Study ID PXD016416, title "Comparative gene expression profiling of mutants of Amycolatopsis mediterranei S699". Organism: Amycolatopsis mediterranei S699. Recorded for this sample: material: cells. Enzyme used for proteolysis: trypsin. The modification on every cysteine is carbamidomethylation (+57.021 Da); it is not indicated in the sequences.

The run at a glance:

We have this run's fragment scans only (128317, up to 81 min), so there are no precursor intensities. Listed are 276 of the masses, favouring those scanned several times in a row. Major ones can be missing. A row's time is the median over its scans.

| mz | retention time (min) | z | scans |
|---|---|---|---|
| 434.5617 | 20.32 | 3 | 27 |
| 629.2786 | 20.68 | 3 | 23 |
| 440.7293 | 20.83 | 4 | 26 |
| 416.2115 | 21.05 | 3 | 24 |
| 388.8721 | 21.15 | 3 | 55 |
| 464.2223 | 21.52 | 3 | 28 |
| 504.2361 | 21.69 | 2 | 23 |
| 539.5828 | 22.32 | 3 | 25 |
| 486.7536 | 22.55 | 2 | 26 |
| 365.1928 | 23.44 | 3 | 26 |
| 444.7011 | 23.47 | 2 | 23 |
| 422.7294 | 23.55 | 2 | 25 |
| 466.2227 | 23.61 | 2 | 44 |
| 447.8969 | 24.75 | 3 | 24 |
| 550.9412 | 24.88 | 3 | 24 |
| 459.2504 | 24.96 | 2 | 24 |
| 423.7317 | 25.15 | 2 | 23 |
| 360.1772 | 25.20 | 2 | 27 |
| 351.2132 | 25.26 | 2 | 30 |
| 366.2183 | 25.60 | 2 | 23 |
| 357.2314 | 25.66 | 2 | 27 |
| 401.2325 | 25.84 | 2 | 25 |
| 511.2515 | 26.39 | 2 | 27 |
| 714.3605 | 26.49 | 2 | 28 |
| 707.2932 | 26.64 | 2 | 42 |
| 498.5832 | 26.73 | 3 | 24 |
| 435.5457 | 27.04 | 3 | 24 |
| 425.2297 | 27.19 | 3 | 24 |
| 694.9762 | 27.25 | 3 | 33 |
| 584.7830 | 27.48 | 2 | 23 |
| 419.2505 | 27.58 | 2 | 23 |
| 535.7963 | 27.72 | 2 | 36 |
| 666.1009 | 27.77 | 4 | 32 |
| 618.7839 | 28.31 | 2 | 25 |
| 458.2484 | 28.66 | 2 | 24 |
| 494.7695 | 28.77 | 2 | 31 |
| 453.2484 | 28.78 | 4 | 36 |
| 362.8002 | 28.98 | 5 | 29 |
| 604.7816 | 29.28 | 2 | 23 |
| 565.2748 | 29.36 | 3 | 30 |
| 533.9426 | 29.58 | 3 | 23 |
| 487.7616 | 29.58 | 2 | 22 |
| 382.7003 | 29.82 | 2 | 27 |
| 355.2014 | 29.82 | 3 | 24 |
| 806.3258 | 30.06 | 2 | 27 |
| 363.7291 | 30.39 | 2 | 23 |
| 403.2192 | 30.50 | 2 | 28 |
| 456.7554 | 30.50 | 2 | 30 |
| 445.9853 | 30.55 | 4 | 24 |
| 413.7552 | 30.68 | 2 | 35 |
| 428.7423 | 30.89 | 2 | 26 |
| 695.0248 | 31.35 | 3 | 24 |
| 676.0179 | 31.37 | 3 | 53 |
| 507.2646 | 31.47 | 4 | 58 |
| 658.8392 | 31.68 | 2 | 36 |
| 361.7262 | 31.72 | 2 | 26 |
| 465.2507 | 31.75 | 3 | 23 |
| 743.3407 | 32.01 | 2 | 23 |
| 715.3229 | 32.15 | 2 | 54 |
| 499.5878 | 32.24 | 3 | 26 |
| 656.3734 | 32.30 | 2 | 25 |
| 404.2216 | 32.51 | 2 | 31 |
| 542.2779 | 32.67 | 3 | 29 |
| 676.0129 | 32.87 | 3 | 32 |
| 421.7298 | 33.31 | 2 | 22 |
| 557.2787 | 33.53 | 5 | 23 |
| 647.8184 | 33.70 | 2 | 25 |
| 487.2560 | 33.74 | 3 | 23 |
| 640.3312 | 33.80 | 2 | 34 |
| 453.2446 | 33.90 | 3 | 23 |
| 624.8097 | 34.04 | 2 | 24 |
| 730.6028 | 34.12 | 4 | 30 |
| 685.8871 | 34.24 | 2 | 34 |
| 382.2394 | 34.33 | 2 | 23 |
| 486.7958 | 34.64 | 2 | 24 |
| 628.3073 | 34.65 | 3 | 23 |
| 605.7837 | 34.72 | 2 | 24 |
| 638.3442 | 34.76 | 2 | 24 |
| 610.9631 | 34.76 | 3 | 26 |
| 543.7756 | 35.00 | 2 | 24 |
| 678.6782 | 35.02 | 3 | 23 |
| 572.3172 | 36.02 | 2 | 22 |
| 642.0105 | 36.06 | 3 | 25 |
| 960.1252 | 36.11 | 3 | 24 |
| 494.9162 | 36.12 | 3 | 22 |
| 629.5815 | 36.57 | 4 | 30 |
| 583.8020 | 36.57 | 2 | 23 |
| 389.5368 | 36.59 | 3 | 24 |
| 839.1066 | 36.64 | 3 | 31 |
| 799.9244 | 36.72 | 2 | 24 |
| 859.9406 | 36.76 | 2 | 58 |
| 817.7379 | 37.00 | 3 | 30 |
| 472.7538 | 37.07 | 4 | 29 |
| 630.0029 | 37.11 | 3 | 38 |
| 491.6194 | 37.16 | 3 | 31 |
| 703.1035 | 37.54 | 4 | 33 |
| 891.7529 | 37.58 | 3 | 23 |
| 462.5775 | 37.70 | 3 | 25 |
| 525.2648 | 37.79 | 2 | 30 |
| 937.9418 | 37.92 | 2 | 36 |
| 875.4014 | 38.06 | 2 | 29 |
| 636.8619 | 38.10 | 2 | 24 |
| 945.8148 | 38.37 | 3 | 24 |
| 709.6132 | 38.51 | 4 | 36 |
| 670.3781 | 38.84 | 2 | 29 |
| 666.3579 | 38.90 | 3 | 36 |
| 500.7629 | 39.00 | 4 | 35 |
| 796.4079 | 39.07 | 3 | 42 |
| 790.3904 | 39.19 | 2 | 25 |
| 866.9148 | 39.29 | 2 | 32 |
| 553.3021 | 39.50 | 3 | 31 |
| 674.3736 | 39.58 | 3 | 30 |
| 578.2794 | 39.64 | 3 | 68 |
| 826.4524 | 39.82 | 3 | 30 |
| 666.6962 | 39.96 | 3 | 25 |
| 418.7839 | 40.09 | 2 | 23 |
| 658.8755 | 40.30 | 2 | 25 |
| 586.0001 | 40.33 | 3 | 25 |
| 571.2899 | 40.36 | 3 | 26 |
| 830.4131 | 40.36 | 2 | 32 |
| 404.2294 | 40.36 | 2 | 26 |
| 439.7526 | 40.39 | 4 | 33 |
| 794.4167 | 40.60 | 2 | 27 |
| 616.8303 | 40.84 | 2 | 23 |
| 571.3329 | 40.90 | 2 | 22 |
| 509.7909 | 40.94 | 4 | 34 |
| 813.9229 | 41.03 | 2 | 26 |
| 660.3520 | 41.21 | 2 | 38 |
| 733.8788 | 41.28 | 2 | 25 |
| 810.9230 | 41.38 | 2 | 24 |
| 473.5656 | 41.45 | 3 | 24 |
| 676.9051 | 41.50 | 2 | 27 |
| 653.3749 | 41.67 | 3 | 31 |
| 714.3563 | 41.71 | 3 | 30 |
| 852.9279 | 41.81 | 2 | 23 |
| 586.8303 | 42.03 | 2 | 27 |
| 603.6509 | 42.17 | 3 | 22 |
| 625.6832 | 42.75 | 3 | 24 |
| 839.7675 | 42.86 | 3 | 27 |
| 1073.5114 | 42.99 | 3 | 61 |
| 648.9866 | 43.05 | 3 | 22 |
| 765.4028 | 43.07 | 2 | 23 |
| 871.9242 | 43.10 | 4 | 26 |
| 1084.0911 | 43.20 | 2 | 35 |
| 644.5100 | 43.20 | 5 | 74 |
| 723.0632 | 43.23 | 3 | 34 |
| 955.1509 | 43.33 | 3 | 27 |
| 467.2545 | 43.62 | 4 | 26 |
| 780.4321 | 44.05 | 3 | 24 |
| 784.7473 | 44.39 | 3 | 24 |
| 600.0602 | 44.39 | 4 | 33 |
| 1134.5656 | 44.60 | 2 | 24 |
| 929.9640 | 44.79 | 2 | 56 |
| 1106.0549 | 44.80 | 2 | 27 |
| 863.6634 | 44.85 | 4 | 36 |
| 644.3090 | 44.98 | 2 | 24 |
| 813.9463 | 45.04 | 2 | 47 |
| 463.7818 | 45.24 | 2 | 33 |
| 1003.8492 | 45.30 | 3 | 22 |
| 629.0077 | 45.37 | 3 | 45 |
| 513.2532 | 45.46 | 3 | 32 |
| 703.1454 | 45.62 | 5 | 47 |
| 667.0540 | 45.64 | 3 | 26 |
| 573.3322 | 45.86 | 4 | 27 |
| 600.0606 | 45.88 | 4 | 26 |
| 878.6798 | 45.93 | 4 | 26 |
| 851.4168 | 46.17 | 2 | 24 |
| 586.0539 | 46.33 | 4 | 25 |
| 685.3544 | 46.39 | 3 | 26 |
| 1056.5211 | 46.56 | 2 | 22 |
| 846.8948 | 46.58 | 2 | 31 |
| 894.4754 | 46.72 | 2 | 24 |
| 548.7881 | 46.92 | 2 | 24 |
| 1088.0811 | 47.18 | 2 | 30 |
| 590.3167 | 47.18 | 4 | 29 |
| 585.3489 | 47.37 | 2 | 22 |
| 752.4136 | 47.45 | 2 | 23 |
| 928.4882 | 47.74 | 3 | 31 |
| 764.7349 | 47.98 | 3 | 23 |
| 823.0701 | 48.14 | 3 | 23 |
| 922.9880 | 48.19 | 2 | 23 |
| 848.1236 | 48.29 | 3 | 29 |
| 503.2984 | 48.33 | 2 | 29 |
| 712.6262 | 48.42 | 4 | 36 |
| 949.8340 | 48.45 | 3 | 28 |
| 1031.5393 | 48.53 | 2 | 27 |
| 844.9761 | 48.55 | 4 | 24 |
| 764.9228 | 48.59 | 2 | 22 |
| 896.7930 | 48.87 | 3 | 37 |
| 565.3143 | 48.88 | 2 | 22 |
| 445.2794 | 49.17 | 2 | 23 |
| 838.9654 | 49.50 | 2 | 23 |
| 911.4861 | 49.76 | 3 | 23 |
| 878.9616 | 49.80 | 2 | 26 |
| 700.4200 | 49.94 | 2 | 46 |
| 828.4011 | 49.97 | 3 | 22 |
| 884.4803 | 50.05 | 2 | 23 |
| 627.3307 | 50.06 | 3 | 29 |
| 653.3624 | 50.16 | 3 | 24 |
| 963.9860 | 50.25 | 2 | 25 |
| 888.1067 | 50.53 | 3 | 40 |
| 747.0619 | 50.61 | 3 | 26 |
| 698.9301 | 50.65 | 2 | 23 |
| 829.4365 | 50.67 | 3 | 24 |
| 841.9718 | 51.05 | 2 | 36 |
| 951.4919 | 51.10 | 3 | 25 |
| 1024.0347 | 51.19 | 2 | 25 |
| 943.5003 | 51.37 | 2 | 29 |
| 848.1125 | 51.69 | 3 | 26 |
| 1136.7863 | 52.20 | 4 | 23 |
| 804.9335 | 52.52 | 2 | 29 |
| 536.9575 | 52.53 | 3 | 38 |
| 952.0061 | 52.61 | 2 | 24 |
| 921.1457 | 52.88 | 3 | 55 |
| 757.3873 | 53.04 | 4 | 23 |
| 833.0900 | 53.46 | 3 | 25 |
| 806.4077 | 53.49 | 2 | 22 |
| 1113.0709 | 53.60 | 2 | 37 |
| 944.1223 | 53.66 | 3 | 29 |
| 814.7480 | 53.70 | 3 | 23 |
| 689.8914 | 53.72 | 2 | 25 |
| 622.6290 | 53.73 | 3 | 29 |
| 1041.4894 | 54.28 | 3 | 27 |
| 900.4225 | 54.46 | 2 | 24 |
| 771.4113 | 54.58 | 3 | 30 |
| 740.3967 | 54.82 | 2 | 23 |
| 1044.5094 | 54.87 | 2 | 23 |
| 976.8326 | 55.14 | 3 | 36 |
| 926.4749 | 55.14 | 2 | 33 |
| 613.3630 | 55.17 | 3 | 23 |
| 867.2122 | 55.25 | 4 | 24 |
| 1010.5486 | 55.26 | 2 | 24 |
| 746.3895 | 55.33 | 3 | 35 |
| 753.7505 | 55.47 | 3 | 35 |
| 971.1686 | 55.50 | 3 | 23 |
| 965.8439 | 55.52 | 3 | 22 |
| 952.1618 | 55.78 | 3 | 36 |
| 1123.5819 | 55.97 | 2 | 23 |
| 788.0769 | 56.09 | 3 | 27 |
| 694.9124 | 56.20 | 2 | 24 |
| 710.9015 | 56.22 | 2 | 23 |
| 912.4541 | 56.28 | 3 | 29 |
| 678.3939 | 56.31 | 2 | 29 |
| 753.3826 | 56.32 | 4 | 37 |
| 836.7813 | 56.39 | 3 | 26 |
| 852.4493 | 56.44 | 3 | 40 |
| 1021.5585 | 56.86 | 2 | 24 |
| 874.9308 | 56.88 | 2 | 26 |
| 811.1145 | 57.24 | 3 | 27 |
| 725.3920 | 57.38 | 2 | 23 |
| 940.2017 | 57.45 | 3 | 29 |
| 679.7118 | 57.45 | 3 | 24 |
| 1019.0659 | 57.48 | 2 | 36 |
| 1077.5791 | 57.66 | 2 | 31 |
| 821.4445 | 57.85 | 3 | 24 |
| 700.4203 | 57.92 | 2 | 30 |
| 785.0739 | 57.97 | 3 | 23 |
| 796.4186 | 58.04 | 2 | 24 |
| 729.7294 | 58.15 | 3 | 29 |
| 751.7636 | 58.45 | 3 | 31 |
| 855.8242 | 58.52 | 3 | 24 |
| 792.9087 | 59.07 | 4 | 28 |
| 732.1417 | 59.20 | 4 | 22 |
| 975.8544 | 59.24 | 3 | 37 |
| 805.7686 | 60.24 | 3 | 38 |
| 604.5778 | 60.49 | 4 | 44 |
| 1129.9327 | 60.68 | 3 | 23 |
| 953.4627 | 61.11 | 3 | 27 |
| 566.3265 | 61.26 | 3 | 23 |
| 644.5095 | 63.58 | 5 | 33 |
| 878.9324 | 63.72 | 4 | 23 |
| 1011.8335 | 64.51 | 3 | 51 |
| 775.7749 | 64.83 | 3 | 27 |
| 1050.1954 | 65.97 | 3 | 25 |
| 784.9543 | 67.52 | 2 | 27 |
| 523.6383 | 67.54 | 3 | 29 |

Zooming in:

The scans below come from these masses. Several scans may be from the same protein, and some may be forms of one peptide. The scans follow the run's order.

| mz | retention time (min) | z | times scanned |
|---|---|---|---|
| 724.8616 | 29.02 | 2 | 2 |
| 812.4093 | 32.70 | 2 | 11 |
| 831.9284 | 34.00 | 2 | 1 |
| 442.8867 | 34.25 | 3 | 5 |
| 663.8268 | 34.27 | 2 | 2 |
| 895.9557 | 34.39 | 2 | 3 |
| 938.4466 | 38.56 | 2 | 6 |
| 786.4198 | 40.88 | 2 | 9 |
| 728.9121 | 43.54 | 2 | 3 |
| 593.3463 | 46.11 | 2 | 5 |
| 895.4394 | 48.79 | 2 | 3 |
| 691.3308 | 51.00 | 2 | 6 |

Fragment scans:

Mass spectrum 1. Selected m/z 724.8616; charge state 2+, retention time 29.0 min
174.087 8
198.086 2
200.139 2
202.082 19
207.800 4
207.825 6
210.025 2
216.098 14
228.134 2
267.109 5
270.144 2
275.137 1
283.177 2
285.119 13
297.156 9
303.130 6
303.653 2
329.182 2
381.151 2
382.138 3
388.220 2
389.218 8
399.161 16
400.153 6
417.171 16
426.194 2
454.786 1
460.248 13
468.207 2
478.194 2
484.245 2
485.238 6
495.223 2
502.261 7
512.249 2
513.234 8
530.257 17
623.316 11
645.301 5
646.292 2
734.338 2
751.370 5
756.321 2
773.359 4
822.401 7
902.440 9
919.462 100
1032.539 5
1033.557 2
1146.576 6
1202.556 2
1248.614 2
First choice: NSTNIPAQYANQK
Estimated confidence: very high
Competing matches: n/a
Assigned peaks:
- 919.462: y8
- 202.082: b2
- 530.257: b5
- 417.171: b4
- 399.161: b4-H2O
- 216.098: int(TN)
- 460.248: y4
- 285.119: b3-H2O
- 623.316: y5
- 902.440: y8-NH3
- 297.156: int(PAQ)
- 389.218: y3
- 174.087: a2
- 513.234: b5-NH3
- 502.261: a5
- 822.401: y7
- 1146.576: y10
- 303.130: b3
- 400.153: b4-NH3
- 751.370: y6
- 1032.539: y9
- 645.301: int(PAQYAN)
- 200.139: int(NI-CO)
- 329.182: int(TNI)
- 512.249: b5-H2O
- 198.086: int(TN-H2O)
- 734.338: y6-NH3
- 228.134: int(NI)
- 275.137: a3

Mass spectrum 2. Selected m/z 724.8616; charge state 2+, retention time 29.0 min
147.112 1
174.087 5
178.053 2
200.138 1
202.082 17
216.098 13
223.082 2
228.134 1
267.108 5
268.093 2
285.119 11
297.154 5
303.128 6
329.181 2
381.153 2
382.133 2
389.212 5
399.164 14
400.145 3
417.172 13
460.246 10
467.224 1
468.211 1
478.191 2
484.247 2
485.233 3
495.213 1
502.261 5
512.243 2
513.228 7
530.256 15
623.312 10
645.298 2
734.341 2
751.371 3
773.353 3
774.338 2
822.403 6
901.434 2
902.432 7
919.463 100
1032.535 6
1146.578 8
Same precursor as scan 1 and at about the same time. Shared peaks include scan 1's y3, y4, y5, y6, y7, y8, y9 and y10.
First choice: NSTNIPAQYANQK
Estimated confidence: very high
Competing matches: n/a
Assigned peaks:
- 919.463: y8
- 202.082: b2
- 530.256: b5
- 399.164: b4-H2O
- 417.172: b4
- 216.098: int(TN)
- 285.119: b3-H2O
- 460.246: y4
- 623.312: y5
- 1146.578: y10
- 902.432: y8-NH3
- 513.228: b5-NH3
- 822.403: y7
- 303.128: b3
- 1032.535: y9
- 389.212: y3
- 502.261: a5
- 174.087: a2
- 297.154: int(PAQ)
- 400.145: b4-NH3
- 751.371: y6
- 645.298: int(PAQYAN)
- 512.243: b5-H2O
- 734.341: y6-NH3
- 329.181: int(TNI)
- 147.112: y1
- 228.134: int(NI)
- 200.138: int(NI-CO)

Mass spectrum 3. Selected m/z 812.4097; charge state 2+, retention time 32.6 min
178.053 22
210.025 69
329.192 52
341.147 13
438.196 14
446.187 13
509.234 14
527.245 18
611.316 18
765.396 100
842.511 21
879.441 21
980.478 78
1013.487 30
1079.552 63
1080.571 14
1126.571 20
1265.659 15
First choice: DATASVVTNPGGPGAPGR
Estimated confidence: high
Competing matches: n/a
Assigned peaks:
- 765.396: y9
- 980.478: y11
- 1079.552: y12
- 329.192: y3
- 1013.487: b11
- 879.441: y10
- 527.245: b6-H2O
- 611.316: y7
- 1265.659: y14
- 341.147: b4-H2O
- 446.187: b5

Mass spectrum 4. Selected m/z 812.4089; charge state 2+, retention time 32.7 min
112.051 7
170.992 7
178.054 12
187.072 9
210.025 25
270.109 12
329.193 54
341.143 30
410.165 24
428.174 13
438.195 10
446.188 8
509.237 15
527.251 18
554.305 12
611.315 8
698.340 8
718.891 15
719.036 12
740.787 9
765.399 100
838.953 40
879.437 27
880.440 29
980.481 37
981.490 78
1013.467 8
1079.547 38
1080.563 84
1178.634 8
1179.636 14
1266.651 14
Same precursor as scan 3 and at about the same time. Shared peaks include that scan's b5, y3, y7, y9, y10, y11 and y12.
First choice: DATASVVTNPGGPGAPGR
Estimated confidence: very high
Competing matches: n/a
Assigned peaks:
- 765.399: y9
- 329.193: y3
- 1079.547: y12
- 980.481: y11
- 341.143: b4-H2O
- 880.440: y10 13C
- 879.437: y10
- 527.251: b6-H2O
- 428.174: b5-H2O
- 270.109: b3-H2O
- 554.305: y6
- 187.072: b2
- 1178.634: y13
- 611.315: y7
- 446.188: b5

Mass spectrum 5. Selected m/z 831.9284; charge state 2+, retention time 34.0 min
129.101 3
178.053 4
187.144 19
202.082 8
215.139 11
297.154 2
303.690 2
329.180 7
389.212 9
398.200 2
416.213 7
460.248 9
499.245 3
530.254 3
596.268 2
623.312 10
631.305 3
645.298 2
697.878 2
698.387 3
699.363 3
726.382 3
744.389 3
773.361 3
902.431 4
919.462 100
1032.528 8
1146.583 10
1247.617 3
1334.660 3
Against scan 1, the neutral mass is about 214.13 Da heavier. The peaks in common include that scan's y3, y4, y5, y8, y9 and y10. Shifted by that mass: that scan's b2 to 416.213 (b4 here), b4 to 631.305 (b6 here), b5 to 744.389 (b7 here).
First choice: TLNSTNIPAQYANQK
Estimated confidence: very high
Competing matches: n/a
Assigned peaks:
- 919.462: y8
- 187.144: a2
- 215.139: b2
- 1146.583: y10
- 623.312: y5
- 460.248: y4
- 389.212: y3
- 1032.528: y9
- 202.082: int(NS)
- 329.180: b3
- 416.213: b4
- 902.431: y8-NH3
- 499.245: b5-H2O
- 744.389: b7
- 1334.660: y12
- 1247.617: y11
- 631.305: b6
- 129.101: y1-H2O
- 726.382: b7-H2O
- 398.200: b4-H2O
- 645.298: int(PAQYAN)
- 297.154: int(PAQ)

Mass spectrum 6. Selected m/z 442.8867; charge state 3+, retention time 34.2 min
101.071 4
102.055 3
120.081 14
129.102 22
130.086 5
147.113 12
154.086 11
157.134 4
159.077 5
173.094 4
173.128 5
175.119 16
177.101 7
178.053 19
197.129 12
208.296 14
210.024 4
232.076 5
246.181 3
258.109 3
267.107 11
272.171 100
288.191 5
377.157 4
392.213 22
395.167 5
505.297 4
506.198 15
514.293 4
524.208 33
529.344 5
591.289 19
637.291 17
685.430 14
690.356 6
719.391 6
First choice: EHQEIVGFDPR
Estimated confidence: very high
Competing matches: n/a
Assigned peaks:
- 272.171: y2
- 524.208: b4
- 591.289: y5
- 637.291: b5
- 175.119: y1
- 506.198: b4-H2O
- 120.081: imm. F
- 267.107: b2
- 690.356: y6
- 395.167: b3
- 101.071: imm. Q
- 377.157: b3-H2O
- 258.109: int(QE)
- 102.055: a1

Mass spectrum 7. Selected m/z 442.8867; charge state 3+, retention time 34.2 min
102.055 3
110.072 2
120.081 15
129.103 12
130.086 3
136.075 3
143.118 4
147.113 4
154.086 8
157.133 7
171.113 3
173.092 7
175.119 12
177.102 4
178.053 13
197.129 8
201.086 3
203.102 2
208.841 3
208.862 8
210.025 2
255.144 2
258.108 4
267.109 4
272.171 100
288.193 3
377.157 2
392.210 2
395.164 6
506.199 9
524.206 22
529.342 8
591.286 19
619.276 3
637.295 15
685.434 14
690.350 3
Same precursor as scan 6 and at about the same time. Recurring here: that scan's b2, b3, b4, b5, y1, y2, y5 and y6.
First choice: EHQEIVGFDPR
Estimated confidence: very high
Competing matches: n/a
Assigned peaks:
- 272.171: y2
- 524.206: b4
- 591.286: y5
- 637.295: b5
- 120.081: imm. F
- 175.119: y1
- 506.199: b4-H2O
- 395.164: b3
- 267.109: b2
- 258.108: int(QE)
- 690.350: y6
- 619.276: b5-H2O
- 102.055: a1
- 110.072: imm. H
- 255.144: y2-NH3
- 377.157: b3-H2O

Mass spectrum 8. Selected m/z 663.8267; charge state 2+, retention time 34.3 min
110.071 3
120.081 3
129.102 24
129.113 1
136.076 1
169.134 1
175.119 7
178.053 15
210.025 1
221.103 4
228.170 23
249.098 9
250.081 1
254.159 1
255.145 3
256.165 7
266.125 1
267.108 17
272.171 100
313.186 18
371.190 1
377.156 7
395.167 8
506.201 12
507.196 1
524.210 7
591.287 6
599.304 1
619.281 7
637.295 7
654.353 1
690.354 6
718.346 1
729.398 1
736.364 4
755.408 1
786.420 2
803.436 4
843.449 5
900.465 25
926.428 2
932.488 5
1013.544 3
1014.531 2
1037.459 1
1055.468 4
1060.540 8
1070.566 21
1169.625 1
Same neutral mass as scan 6, at another charge and at about the same time. Shared peaks include that scan's b2, b3, b4, b5, y1, y2, y5 and y6.
First choice: EHQEIVGFDPR
Estimated confidence: very high
Competing matches: n/a
Assigned peaks:
- 272.171: y2
- 267.108: b2
- 506.201: b4-H2O
- 249.098: b2-H2O
- 395.167: b3
- 1060.540: y9
- 637.295: b5
- 175.119: y1
- 619.281: b5-H2O
- 524.210: b4
- 377.156: b3-H2O
- 690.354: y6
- 591.287: y5
- 932.488: y8
- 736.364: b6
- 1055.468: b9
- 803.436: y7
- 120.081: imm. F
- 255.145: y2-NH3
- 110.071: imm. H
- 786.420: y7-NH3
- 1037.459: b9-H2O
- 599.304: y10^2+
- 718.346: b6-H2O
- 266.125: int(HQ)
- 371.190: int(QEI)
- 254.159: y2-H2O
- 129.113: imm. R

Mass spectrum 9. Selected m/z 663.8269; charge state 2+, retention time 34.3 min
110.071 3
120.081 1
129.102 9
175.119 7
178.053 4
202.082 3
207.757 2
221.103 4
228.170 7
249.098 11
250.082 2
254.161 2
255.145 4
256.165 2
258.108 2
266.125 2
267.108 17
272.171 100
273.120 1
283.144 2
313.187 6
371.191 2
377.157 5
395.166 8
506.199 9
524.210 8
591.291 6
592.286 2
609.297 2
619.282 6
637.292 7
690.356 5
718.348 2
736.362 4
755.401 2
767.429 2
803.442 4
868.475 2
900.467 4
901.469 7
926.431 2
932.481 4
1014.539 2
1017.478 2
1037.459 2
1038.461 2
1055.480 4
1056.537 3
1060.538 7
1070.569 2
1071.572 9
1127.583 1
Same precursor as scan 8 and at about the same time. Recurring here: that scan's b9, y1, y2, y5, y6, y7, y8 and y9.
First choice: EHQEIVGFDPR
Estimated confidence: very high
Competing matches: n/a
Assigned peaks:
- 272.171: y2
- 267.108: b2
- 249.098: b2-H2O
- 506.199: b4-H2O
- 524.210: b4
- 395.166: b3
- 175.119: y1
- 637.292: b5
- 1060.538: y9
- 591.291: y5
- 619.282: b5-H2O
- 377.157: b3-H2O
- 690.356: y6
- 932.481: y8
- 1055.480: b9
- 736.362: b6
- 255.145: y2-NH3
- 803.442: y7
- 110.071: imm. H
- 371.191: int(QEI)
- 254.161: y2-H2O
- 609.297: a5
- 718.348: b6-H2O
- 1038.461: b9-H2O 13C
- 258.108: int(QE)
- 266.125: int(HQ)
- 1037.459: b9-H2O
- 120.081: imm. F

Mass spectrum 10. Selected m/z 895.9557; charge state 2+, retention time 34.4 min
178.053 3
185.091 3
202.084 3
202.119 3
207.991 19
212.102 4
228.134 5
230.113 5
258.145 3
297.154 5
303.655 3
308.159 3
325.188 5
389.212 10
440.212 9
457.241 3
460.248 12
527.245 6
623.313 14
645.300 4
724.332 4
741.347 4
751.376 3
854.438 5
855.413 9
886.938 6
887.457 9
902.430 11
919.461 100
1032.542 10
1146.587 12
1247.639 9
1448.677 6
Against scan 5, this peptide measures about 128.05 Da heavier. Shared peaks include that scan's y3, y4, y5, y8, y9, y10 and y11. Shifted by that mass: that scan's b3 to 457.241 (b4 here).
First choice: QTLNSTNIPAQYANQK
Estimated confidence: very high
Competing matches: n/a
Assigned peaks:
- 919.461: y8
- 623.313: y5
- 460.248: y4
- 1146.587: y10
- 902.430: y8-NH3
- 1032.542: y9
- 389.212: y3
- 855.413: b8-NH3
- 1247.639: y11
- 440.212: b4-NH3
- 527.245: b5-NH3
- 886.938: precursor-H2O^2+
- 230.113: b2
- 854.438: b8-H2O
- 228.134: int(LN)
- 297.154: int(PAQ)
- 325.188: b3-H2O
- 741.347: b7-H2O
- 212.102: b2-H2O
- 645.300: int(PAQYAN)
- 457.241: b4
- 751.376: y6
- 258.145: y2-NH3
- 202.119: a2
- 202.084: int(NS)

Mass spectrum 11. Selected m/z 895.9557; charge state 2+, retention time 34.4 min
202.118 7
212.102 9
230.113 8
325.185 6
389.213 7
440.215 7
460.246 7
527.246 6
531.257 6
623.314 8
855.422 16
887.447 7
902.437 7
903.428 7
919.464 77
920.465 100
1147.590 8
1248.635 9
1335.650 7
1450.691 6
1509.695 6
Same precursor as scan 10 and at about the same time. The peaks in common include that scan's b2, y3, y4, y5 and y8.
First choice: QTLNSTNIPAQYANQK
Estimated confidence: high
Competing matches: n/a
Assigned peaks:
- 919.464: y8
- 855.422: b8-NH3
- 212.102: b2-H2O
- 623.314: y5
- 230.113: b2
- 887.447: precursor-NH3^2+
- 460.246: y4
- 902.437: y8-NH3
- 440.215: b4-NH3
- 389.213: y3
- 202.118: a2
- 325.185: b3-H2O
- 527.246: b5-NH3
- 531.257: int(PAQYA)

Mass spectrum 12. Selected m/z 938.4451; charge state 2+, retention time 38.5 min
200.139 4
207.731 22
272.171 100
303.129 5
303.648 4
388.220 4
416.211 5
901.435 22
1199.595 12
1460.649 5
First choice: STNITCGGAIGTGADLDPR
Estimated confidence: high
Competing matches: n/a
Assigned peaks:
- 272.171: y2
- 901.435: y9
- 1199.595: y13
- 303.129: b3
- 416.211: b4
- 388.220: a4

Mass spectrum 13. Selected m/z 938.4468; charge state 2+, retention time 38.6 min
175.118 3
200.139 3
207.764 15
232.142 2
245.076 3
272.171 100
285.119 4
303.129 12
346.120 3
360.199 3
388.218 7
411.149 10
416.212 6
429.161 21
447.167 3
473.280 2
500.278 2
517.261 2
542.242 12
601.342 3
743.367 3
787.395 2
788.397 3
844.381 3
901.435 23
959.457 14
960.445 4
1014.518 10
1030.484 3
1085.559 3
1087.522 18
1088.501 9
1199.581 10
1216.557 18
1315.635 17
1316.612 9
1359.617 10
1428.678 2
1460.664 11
Same precursor as scan 12 and at about the same time. Shared peaks include scan 12's b3, b4, y2 and y9.
First choice: STNITCGGAIGTGADLDPR
Estimated confidence: very high
Competing matches: n/a
Assigned peaks:
- 272.171: y2
- 901.435: y9
- 303.129: b3
- 1460.664: y15
- 1359.617: y14
- 1014.518: y10
- 388.218: a4
- 416.212: b4
- 285.119: b3-H2O
- 175.118: y1
- 743.367: y7
- 1085.559: y11
- 517.261: b5
- 787.395: y16^2+
- 500.278: y4
Probable co-eluting peptide: DETTIVEGAGDADQIQGR [z=2] - y2 232.142, b2 245.076, y3 360.199, y4 473.280, y5 601.342, y9 959.457, y10 1030.484, y12 1216.557

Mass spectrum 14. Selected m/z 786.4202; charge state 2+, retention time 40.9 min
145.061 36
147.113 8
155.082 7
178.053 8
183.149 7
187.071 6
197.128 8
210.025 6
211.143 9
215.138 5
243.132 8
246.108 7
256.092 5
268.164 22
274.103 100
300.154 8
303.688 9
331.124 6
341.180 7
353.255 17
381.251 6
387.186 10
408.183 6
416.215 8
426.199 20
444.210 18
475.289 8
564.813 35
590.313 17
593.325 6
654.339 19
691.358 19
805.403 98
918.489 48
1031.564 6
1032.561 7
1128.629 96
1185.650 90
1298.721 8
First choice: SGELGPLINTDQTVK
Estimated confidence: very high
Competing matches: n/a
Assigned peaks:
- 274.103: b3
- 805.403: y7
- 1128.629: y10
- 1185.650: y11
- 918.489: y8
- 145.061: b2
- 564.813: y10^2+
- 268.164: int(LGP)
- 426.199: b5-H2O
- 691.358: y6
- 654.339: b7
- 444.210: b5
- 590.313: y5
- 387.186: b4
- 211.143: int(PL)
- 416.215: a5
- 147.113: y1
- 475.289: y4
- 300.154: int(GEL)
- 1298.721: y12
- 243.132: int(EL)
- 155.082: int(GP)
- 1032.561: y9 13C
- 183.149: int(PL-CO)
- 246.108: a3
- 381.251: int(LGPL)
- 331.124: int(NTD)
- 187.071: int(GE)
- 593.325: y11^2+
- 1031.564: y9
- 215.138: int(EL-CO)
- 256.092: b3-H2O

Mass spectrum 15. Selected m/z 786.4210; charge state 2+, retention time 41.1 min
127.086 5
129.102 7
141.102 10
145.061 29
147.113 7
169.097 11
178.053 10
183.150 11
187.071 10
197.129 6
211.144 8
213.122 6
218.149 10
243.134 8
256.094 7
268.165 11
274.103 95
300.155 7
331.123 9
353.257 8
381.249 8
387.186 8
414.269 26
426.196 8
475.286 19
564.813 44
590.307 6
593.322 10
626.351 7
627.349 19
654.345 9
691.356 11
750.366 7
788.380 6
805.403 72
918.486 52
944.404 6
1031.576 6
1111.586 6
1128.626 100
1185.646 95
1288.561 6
Same precursor as scan 14 and at about the same time. The peaks in common include scan 14's y6, y7, y8, y9, y10, y10^2+, y11 and y11^2+.
First choice: SGELGPLINTDQTVK
Estimated confidence: very high
Competing matches: n/a
Assigned peaks:
- 1128.626: y10
- 274.103: b3
- 1185.646: y11
- 805.403: y7
- 918.486: y8
- 564.813: y10^2+
- 145.061: b2
- 475.286: y4
- 268.165: int(LGP)
- 183.150: int(PL-CO)
- 691.356: y6
- 187.071: int(GE)
- 593.322: y11^2+
- 654.345: b7
- 331.123: int(NTD)
- 211.144: int(PL)
- 243.134: int(EL)
- 381.249: int(LGPL)
- 387.186: b4
- 426.196: b5-H2O
- 300.155: int(GEL)
- 147.113: y1
- 129.102: y1-H2O
- 626.351: a7
- 256.094: b3-H2O
- 1031.576: y9
- 788.380: y7-NH3
- 590.307: y5
- 1111.586: y10-NH3

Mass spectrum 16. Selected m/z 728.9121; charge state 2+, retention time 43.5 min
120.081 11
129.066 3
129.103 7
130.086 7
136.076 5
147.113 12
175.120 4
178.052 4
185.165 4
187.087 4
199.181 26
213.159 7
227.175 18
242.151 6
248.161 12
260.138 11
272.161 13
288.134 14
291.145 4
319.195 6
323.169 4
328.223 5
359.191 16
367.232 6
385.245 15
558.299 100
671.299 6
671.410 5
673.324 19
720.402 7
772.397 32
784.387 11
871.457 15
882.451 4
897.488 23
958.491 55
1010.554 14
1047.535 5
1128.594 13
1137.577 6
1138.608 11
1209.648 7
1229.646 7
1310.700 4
First choice: DRGNLDLILQATK
Estimated confidence: high
Competing matches: n/a
Assigned peaks:
- 897.488: b8
- 385.245: y7-NH3^2+
- 1010.554: b9
- 147.113: y1
- 248.161: y2
- 784.387: b7
- 1138.608: b10
- 129.103: y1-H2O
- 1209.648: b11
- 720.402: precursor-NH3^2+
- 130.086: y1-NH3
- 671.299: b6
- 319.195: y3
- 1310.700: b12
Probable co-eluting peptide: LLTGISVVDPASQR [z=2] - b2 227.175, b3 328.223, y5 558.299, y6 673.324, y8 871.457, y9 958.491, y11 1128.594, y12 1229.646

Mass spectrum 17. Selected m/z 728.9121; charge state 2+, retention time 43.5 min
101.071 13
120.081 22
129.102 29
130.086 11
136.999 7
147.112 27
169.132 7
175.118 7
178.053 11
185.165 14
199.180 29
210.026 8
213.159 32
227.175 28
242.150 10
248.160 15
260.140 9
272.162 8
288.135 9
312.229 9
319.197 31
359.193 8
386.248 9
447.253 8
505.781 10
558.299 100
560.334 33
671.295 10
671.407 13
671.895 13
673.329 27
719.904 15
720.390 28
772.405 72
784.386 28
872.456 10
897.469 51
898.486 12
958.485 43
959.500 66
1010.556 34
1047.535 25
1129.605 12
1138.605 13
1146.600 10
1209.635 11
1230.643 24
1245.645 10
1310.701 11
Same precursor as scan 16 and at about the same time. Shared peaks include scan 16's b8, b9, b10, b11, b12, y1, y2 and y3.
First choice: DRGNLDLILQATK
Estimated confidence: very high
Competing matches: n/a
Assigned peaks:
- 897.469: b8
- 1010.556: b9
- 560.334: y5
- 319.197: y3
- 129.102: y1-H2O
- 720.390: precursor-NH3^2+
- 784.386: b7
- 147.112: y1
- 719.904: precursor-H2O^2+
- 248.160: y2
- 101.071: imm. Q
- 671.407: y12^2+
- 1138.605: b10
- 130.086: y1-NH3
- 1209.635: b11
- 1310.701: b12
- 671.295: b6
- 505.781: b9^2+
- 447.253: y4

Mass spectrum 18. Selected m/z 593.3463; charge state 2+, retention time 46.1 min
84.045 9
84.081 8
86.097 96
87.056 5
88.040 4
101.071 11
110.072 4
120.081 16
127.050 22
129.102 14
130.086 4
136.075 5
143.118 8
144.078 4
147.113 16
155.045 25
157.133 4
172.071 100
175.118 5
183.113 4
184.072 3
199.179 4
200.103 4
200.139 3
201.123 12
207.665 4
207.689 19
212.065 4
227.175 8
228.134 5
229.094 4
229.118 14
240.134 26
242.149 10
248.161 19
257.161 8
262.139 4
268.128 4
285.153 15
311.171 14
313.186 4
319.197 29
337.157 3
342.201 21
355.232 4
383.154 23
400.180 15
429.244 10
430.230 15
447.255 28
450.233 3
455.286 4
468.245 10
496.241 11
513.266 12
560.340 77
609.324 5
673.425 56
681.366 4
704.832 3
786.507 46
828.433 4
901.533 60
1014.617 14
Relative to scan 16, the neutral mass is about 271.13 Da lighter. Shared peaks include that scan's y1, y2 and y3. Moved by the same mass: scan 16's b7 to 513.266 (b5 here).
First choice: GNLDLILQATK
Estimated confidence: very high
Competing matches: n/a
Assigned peaks:
- 172.071: b2
- 86.097: imm. L/I
- 560.340: y5
- 901.533: y8
- 673.425: y6
- 786.507: y7
- 319.197: y3
- 447.255: y4
- 155.045: b2-NH3
- 383.154: b4-NH3
- 342.201: int(LDL)
- 248.161: y2
- 147.113: y1
- 285.153: b3
- 400.180: b4
- 430.230: y4-NH3
- 1014.617: y9
- 229.118: int(LD)
- 129.102: y1-H2O
- 201.123: int(LD-CO)
- 513.266: b5
- 101.071: imm. Q
- 496.241: b5-NH3
- 242.149: int(LQ)
- 429.244: y4-H2O
- 84.045: imm. Q-NH3
- 257.161: a3
- 84.081: imm. K-NH3
- 227.175: int(LI)
- 609.324: b6-NH3
- 228.134: int(NL)
- 87.056: imm. N
- 199.179: int(LI-CO)
- 144.078: a2
- 268.128: b3-NH3
- 200.103: int(QA)
- 355.232: int(ILQ)
- 455.286: int(LDLI)
- 313.186: int(LQA)
- 130.086: y1-NH3
- 88.040: imm. D
- 200.139: int(NL-CO)

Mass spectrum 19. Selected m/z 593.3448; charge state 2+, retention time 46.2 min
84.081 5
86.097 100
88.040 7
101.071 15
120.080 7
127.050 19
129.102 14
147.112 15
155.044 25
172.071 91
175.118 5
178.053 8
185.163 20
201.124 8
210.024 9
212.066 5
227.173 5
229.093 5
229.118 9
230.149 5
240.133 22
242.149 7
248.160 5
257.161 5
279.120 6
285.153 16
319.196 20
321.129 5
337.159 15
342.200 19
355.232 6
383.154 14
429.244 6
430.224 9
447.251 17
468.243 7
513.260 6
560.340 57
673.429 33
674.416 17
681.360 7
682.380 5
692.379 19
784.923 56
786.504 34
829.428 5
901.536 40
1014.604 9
Same precursor as scan 18 and at about the same time. Recurring here: that scan's y2, y3, y4, y5, y6, y7, y8 and y9.
First choice: GNLDLILQATK
Estimated confidence: very high
Competing matches: n/a
Assigned peaks:
- 86.097: imm. L/I
- 172.071: b2
- 560.340: y5
- 901.536: y8
- 786.504: y7
- 673.429: y6
- 155.044: b2-NH3
- 319.196: y3
- 342.200: int(LDL)
- 447.251: y4
- 285.153: b3
- 147.112: y1
- 101.071: imm. Q
- 129.102: y1-H2O
- 383.154: b4-NH3
- 1014.604: y9
- 430.224: y4-NH3
- 229.118: int(LD)
- 201.124: int(LD-CO)
- 242.149: int(LQ)
- 88.040: imm. D
- 513.260: b5
- 429.244: y4-H2O
- 355.232: int(ILQ)
- 84.081: imm. K-NH3
- 248.160: y2
- 257.161: a3
- 230.149: y2-H2O
- 227.173: int(LI)

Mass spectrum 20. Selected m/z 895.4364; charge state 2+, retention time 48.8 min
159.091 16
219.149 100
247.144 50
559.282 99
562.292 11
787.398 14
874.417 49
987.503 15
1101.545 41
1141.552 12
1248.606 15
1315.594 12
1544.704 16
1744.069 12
First choice: FVLDSSTEFTTTWQK
Estimated confidence: high
Competing matches: n/a
Assigned peaks:
- 219.149: a2
- 247.144: b2
- 159.091: imm. W
- 1315.594: y11
- 1141.552: y9
- 562.292: b5

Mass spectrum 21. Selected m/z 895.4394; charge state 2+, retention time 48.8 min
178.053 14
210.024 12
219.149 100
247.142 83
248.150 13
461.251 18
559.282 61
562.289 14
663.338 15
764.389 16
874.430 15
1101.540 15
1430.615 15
First choice: FVLDSSTEFTTTWQK
Estimated confidence: high
Competing matches: n/a
Assigned peaks:
- 219.149: a2
- 247.142: b2
- 461.251: y3
- 764.389: y6
- 1430.615: y12
- 663.338: y5
- 562.289: b5

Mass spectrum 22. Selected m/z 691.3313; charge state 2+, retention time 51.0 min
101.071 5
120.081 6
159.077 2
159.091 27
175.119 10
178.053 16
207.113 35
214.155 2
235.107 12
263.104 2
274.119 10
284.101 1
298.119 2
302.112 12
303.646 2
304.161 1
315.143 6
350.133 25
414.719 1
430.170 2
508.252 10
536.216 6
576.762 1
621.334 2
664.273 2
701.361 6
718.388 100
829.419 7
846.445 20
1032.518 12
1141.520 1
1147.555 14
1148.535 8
First choice: SFDWQPLGFER
Estimated confidence: very high
Competing matches: n/a
Assigned peaks:
- 718.388: y6
- 207.113: a2
- 159.091: imm. W
- 350.133: b3
- 846.445: y7
- 1147.555: y9
- 1032.518: y8
- 235.107: b2
- 302.112: int(DW)
- 274.119: int(DW-CO)
- 508.252: y4
- 175.119: y1
- 829.419: y7-NH3
- 536.216: b4
- 120.081: imm. F
- 315.143: int(WQ)
- 701.361: y6-NH3
- 101.071: imm. Q
- 263.104: int(FD)
- 621.334: y5
- 430.170: int(DWQ)
- 664.273: b5
- 304.161: y2
- 414.719: y7-H2O^2+

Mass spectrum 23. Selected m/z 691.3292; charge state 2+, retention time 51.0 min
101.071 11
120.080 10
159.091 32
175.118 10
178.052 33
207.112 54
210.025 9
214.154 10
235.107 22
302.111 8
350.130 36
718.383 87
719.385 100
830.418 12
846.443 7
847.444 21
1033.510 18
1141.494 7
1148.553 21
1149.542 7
The same precursor as scan 22 and at about the same time. Recurring here: that scan's b2, b3, y1, y6 and y7.
First choice: SFDWQPLGFER
Estimated confidence: very high
Competing matches: n/a
Assigned peaks:
- 718.383: y6
- 207.112: a2
- 350.130: b3
- 159.091: imm. W
- 235.107: b2
- 101.071: imm. Q
- 120.080: imm. F
- 175.118: y1
- 302.111: int(DW)
- 846.443: y7

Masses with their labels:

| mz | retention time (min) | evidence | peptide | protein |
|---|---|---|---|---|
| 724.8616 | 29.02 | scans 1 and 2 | NSTNIPAQYANQK | Peptidase (A0A9R0P7U6) |
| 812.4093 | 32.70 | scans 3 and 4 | DATASVVTNPGGPGAPGR | Peptidase (A0A9R0P7U6) |
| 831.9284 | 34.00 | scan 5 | TLNSTNIPAQYANQK | Peptidase (A0A9R0P7U6) |
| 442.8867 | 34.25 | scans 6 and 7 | EHQEIVGFDPR | Peptidase (A0A9R0P7U6) |
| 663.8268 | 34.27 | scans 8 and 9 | EHQEIVGFDPR | Peptidase (A0A9R0P7U6) |
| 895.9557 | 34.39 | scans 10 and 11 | QTLNSTNIPAQYANQK | Peptidase (A0A9R0P7U6) |
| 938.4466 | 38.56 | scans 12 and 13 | STNITCGGAIGTGADLDPR | Peptidase (A0A9R0P7U6) |
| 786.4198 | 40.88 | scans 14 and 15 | SGELGPLINTDQTVK | Peptidase (A0A9R0P7U6) |
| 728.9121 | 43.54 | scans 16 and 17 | DRGNLDLILQATK | Peptidase (A0A9R0P7U6) |
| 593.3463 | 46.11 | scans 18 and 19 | GNLDLILQATK | Peptidase (A0A9R0P7U6) |
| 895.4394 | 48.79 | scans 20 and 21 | FVLDSSTEFTTTWQK | Peptidase (A0A9R0P7U6) |
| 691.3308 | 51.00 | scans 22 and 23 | SFDWQPLGFER | Peptidase (A0A9R0P7U6) |

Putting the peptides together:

- Scans 1, 2, 3, 4, 5, 6, 7, 8, 9, 10, 11, 12, 13, 14, 15, 16, 17, 18, 19, 20, 21, 22 and 23: 11 peptides of Peptidase (RAM_47415, A0A9R0P7U6). These scans cover residues 35-50, 105-122, 136-146, 151-169, 172-184, 194-208 and 248-273 of its 539 residues.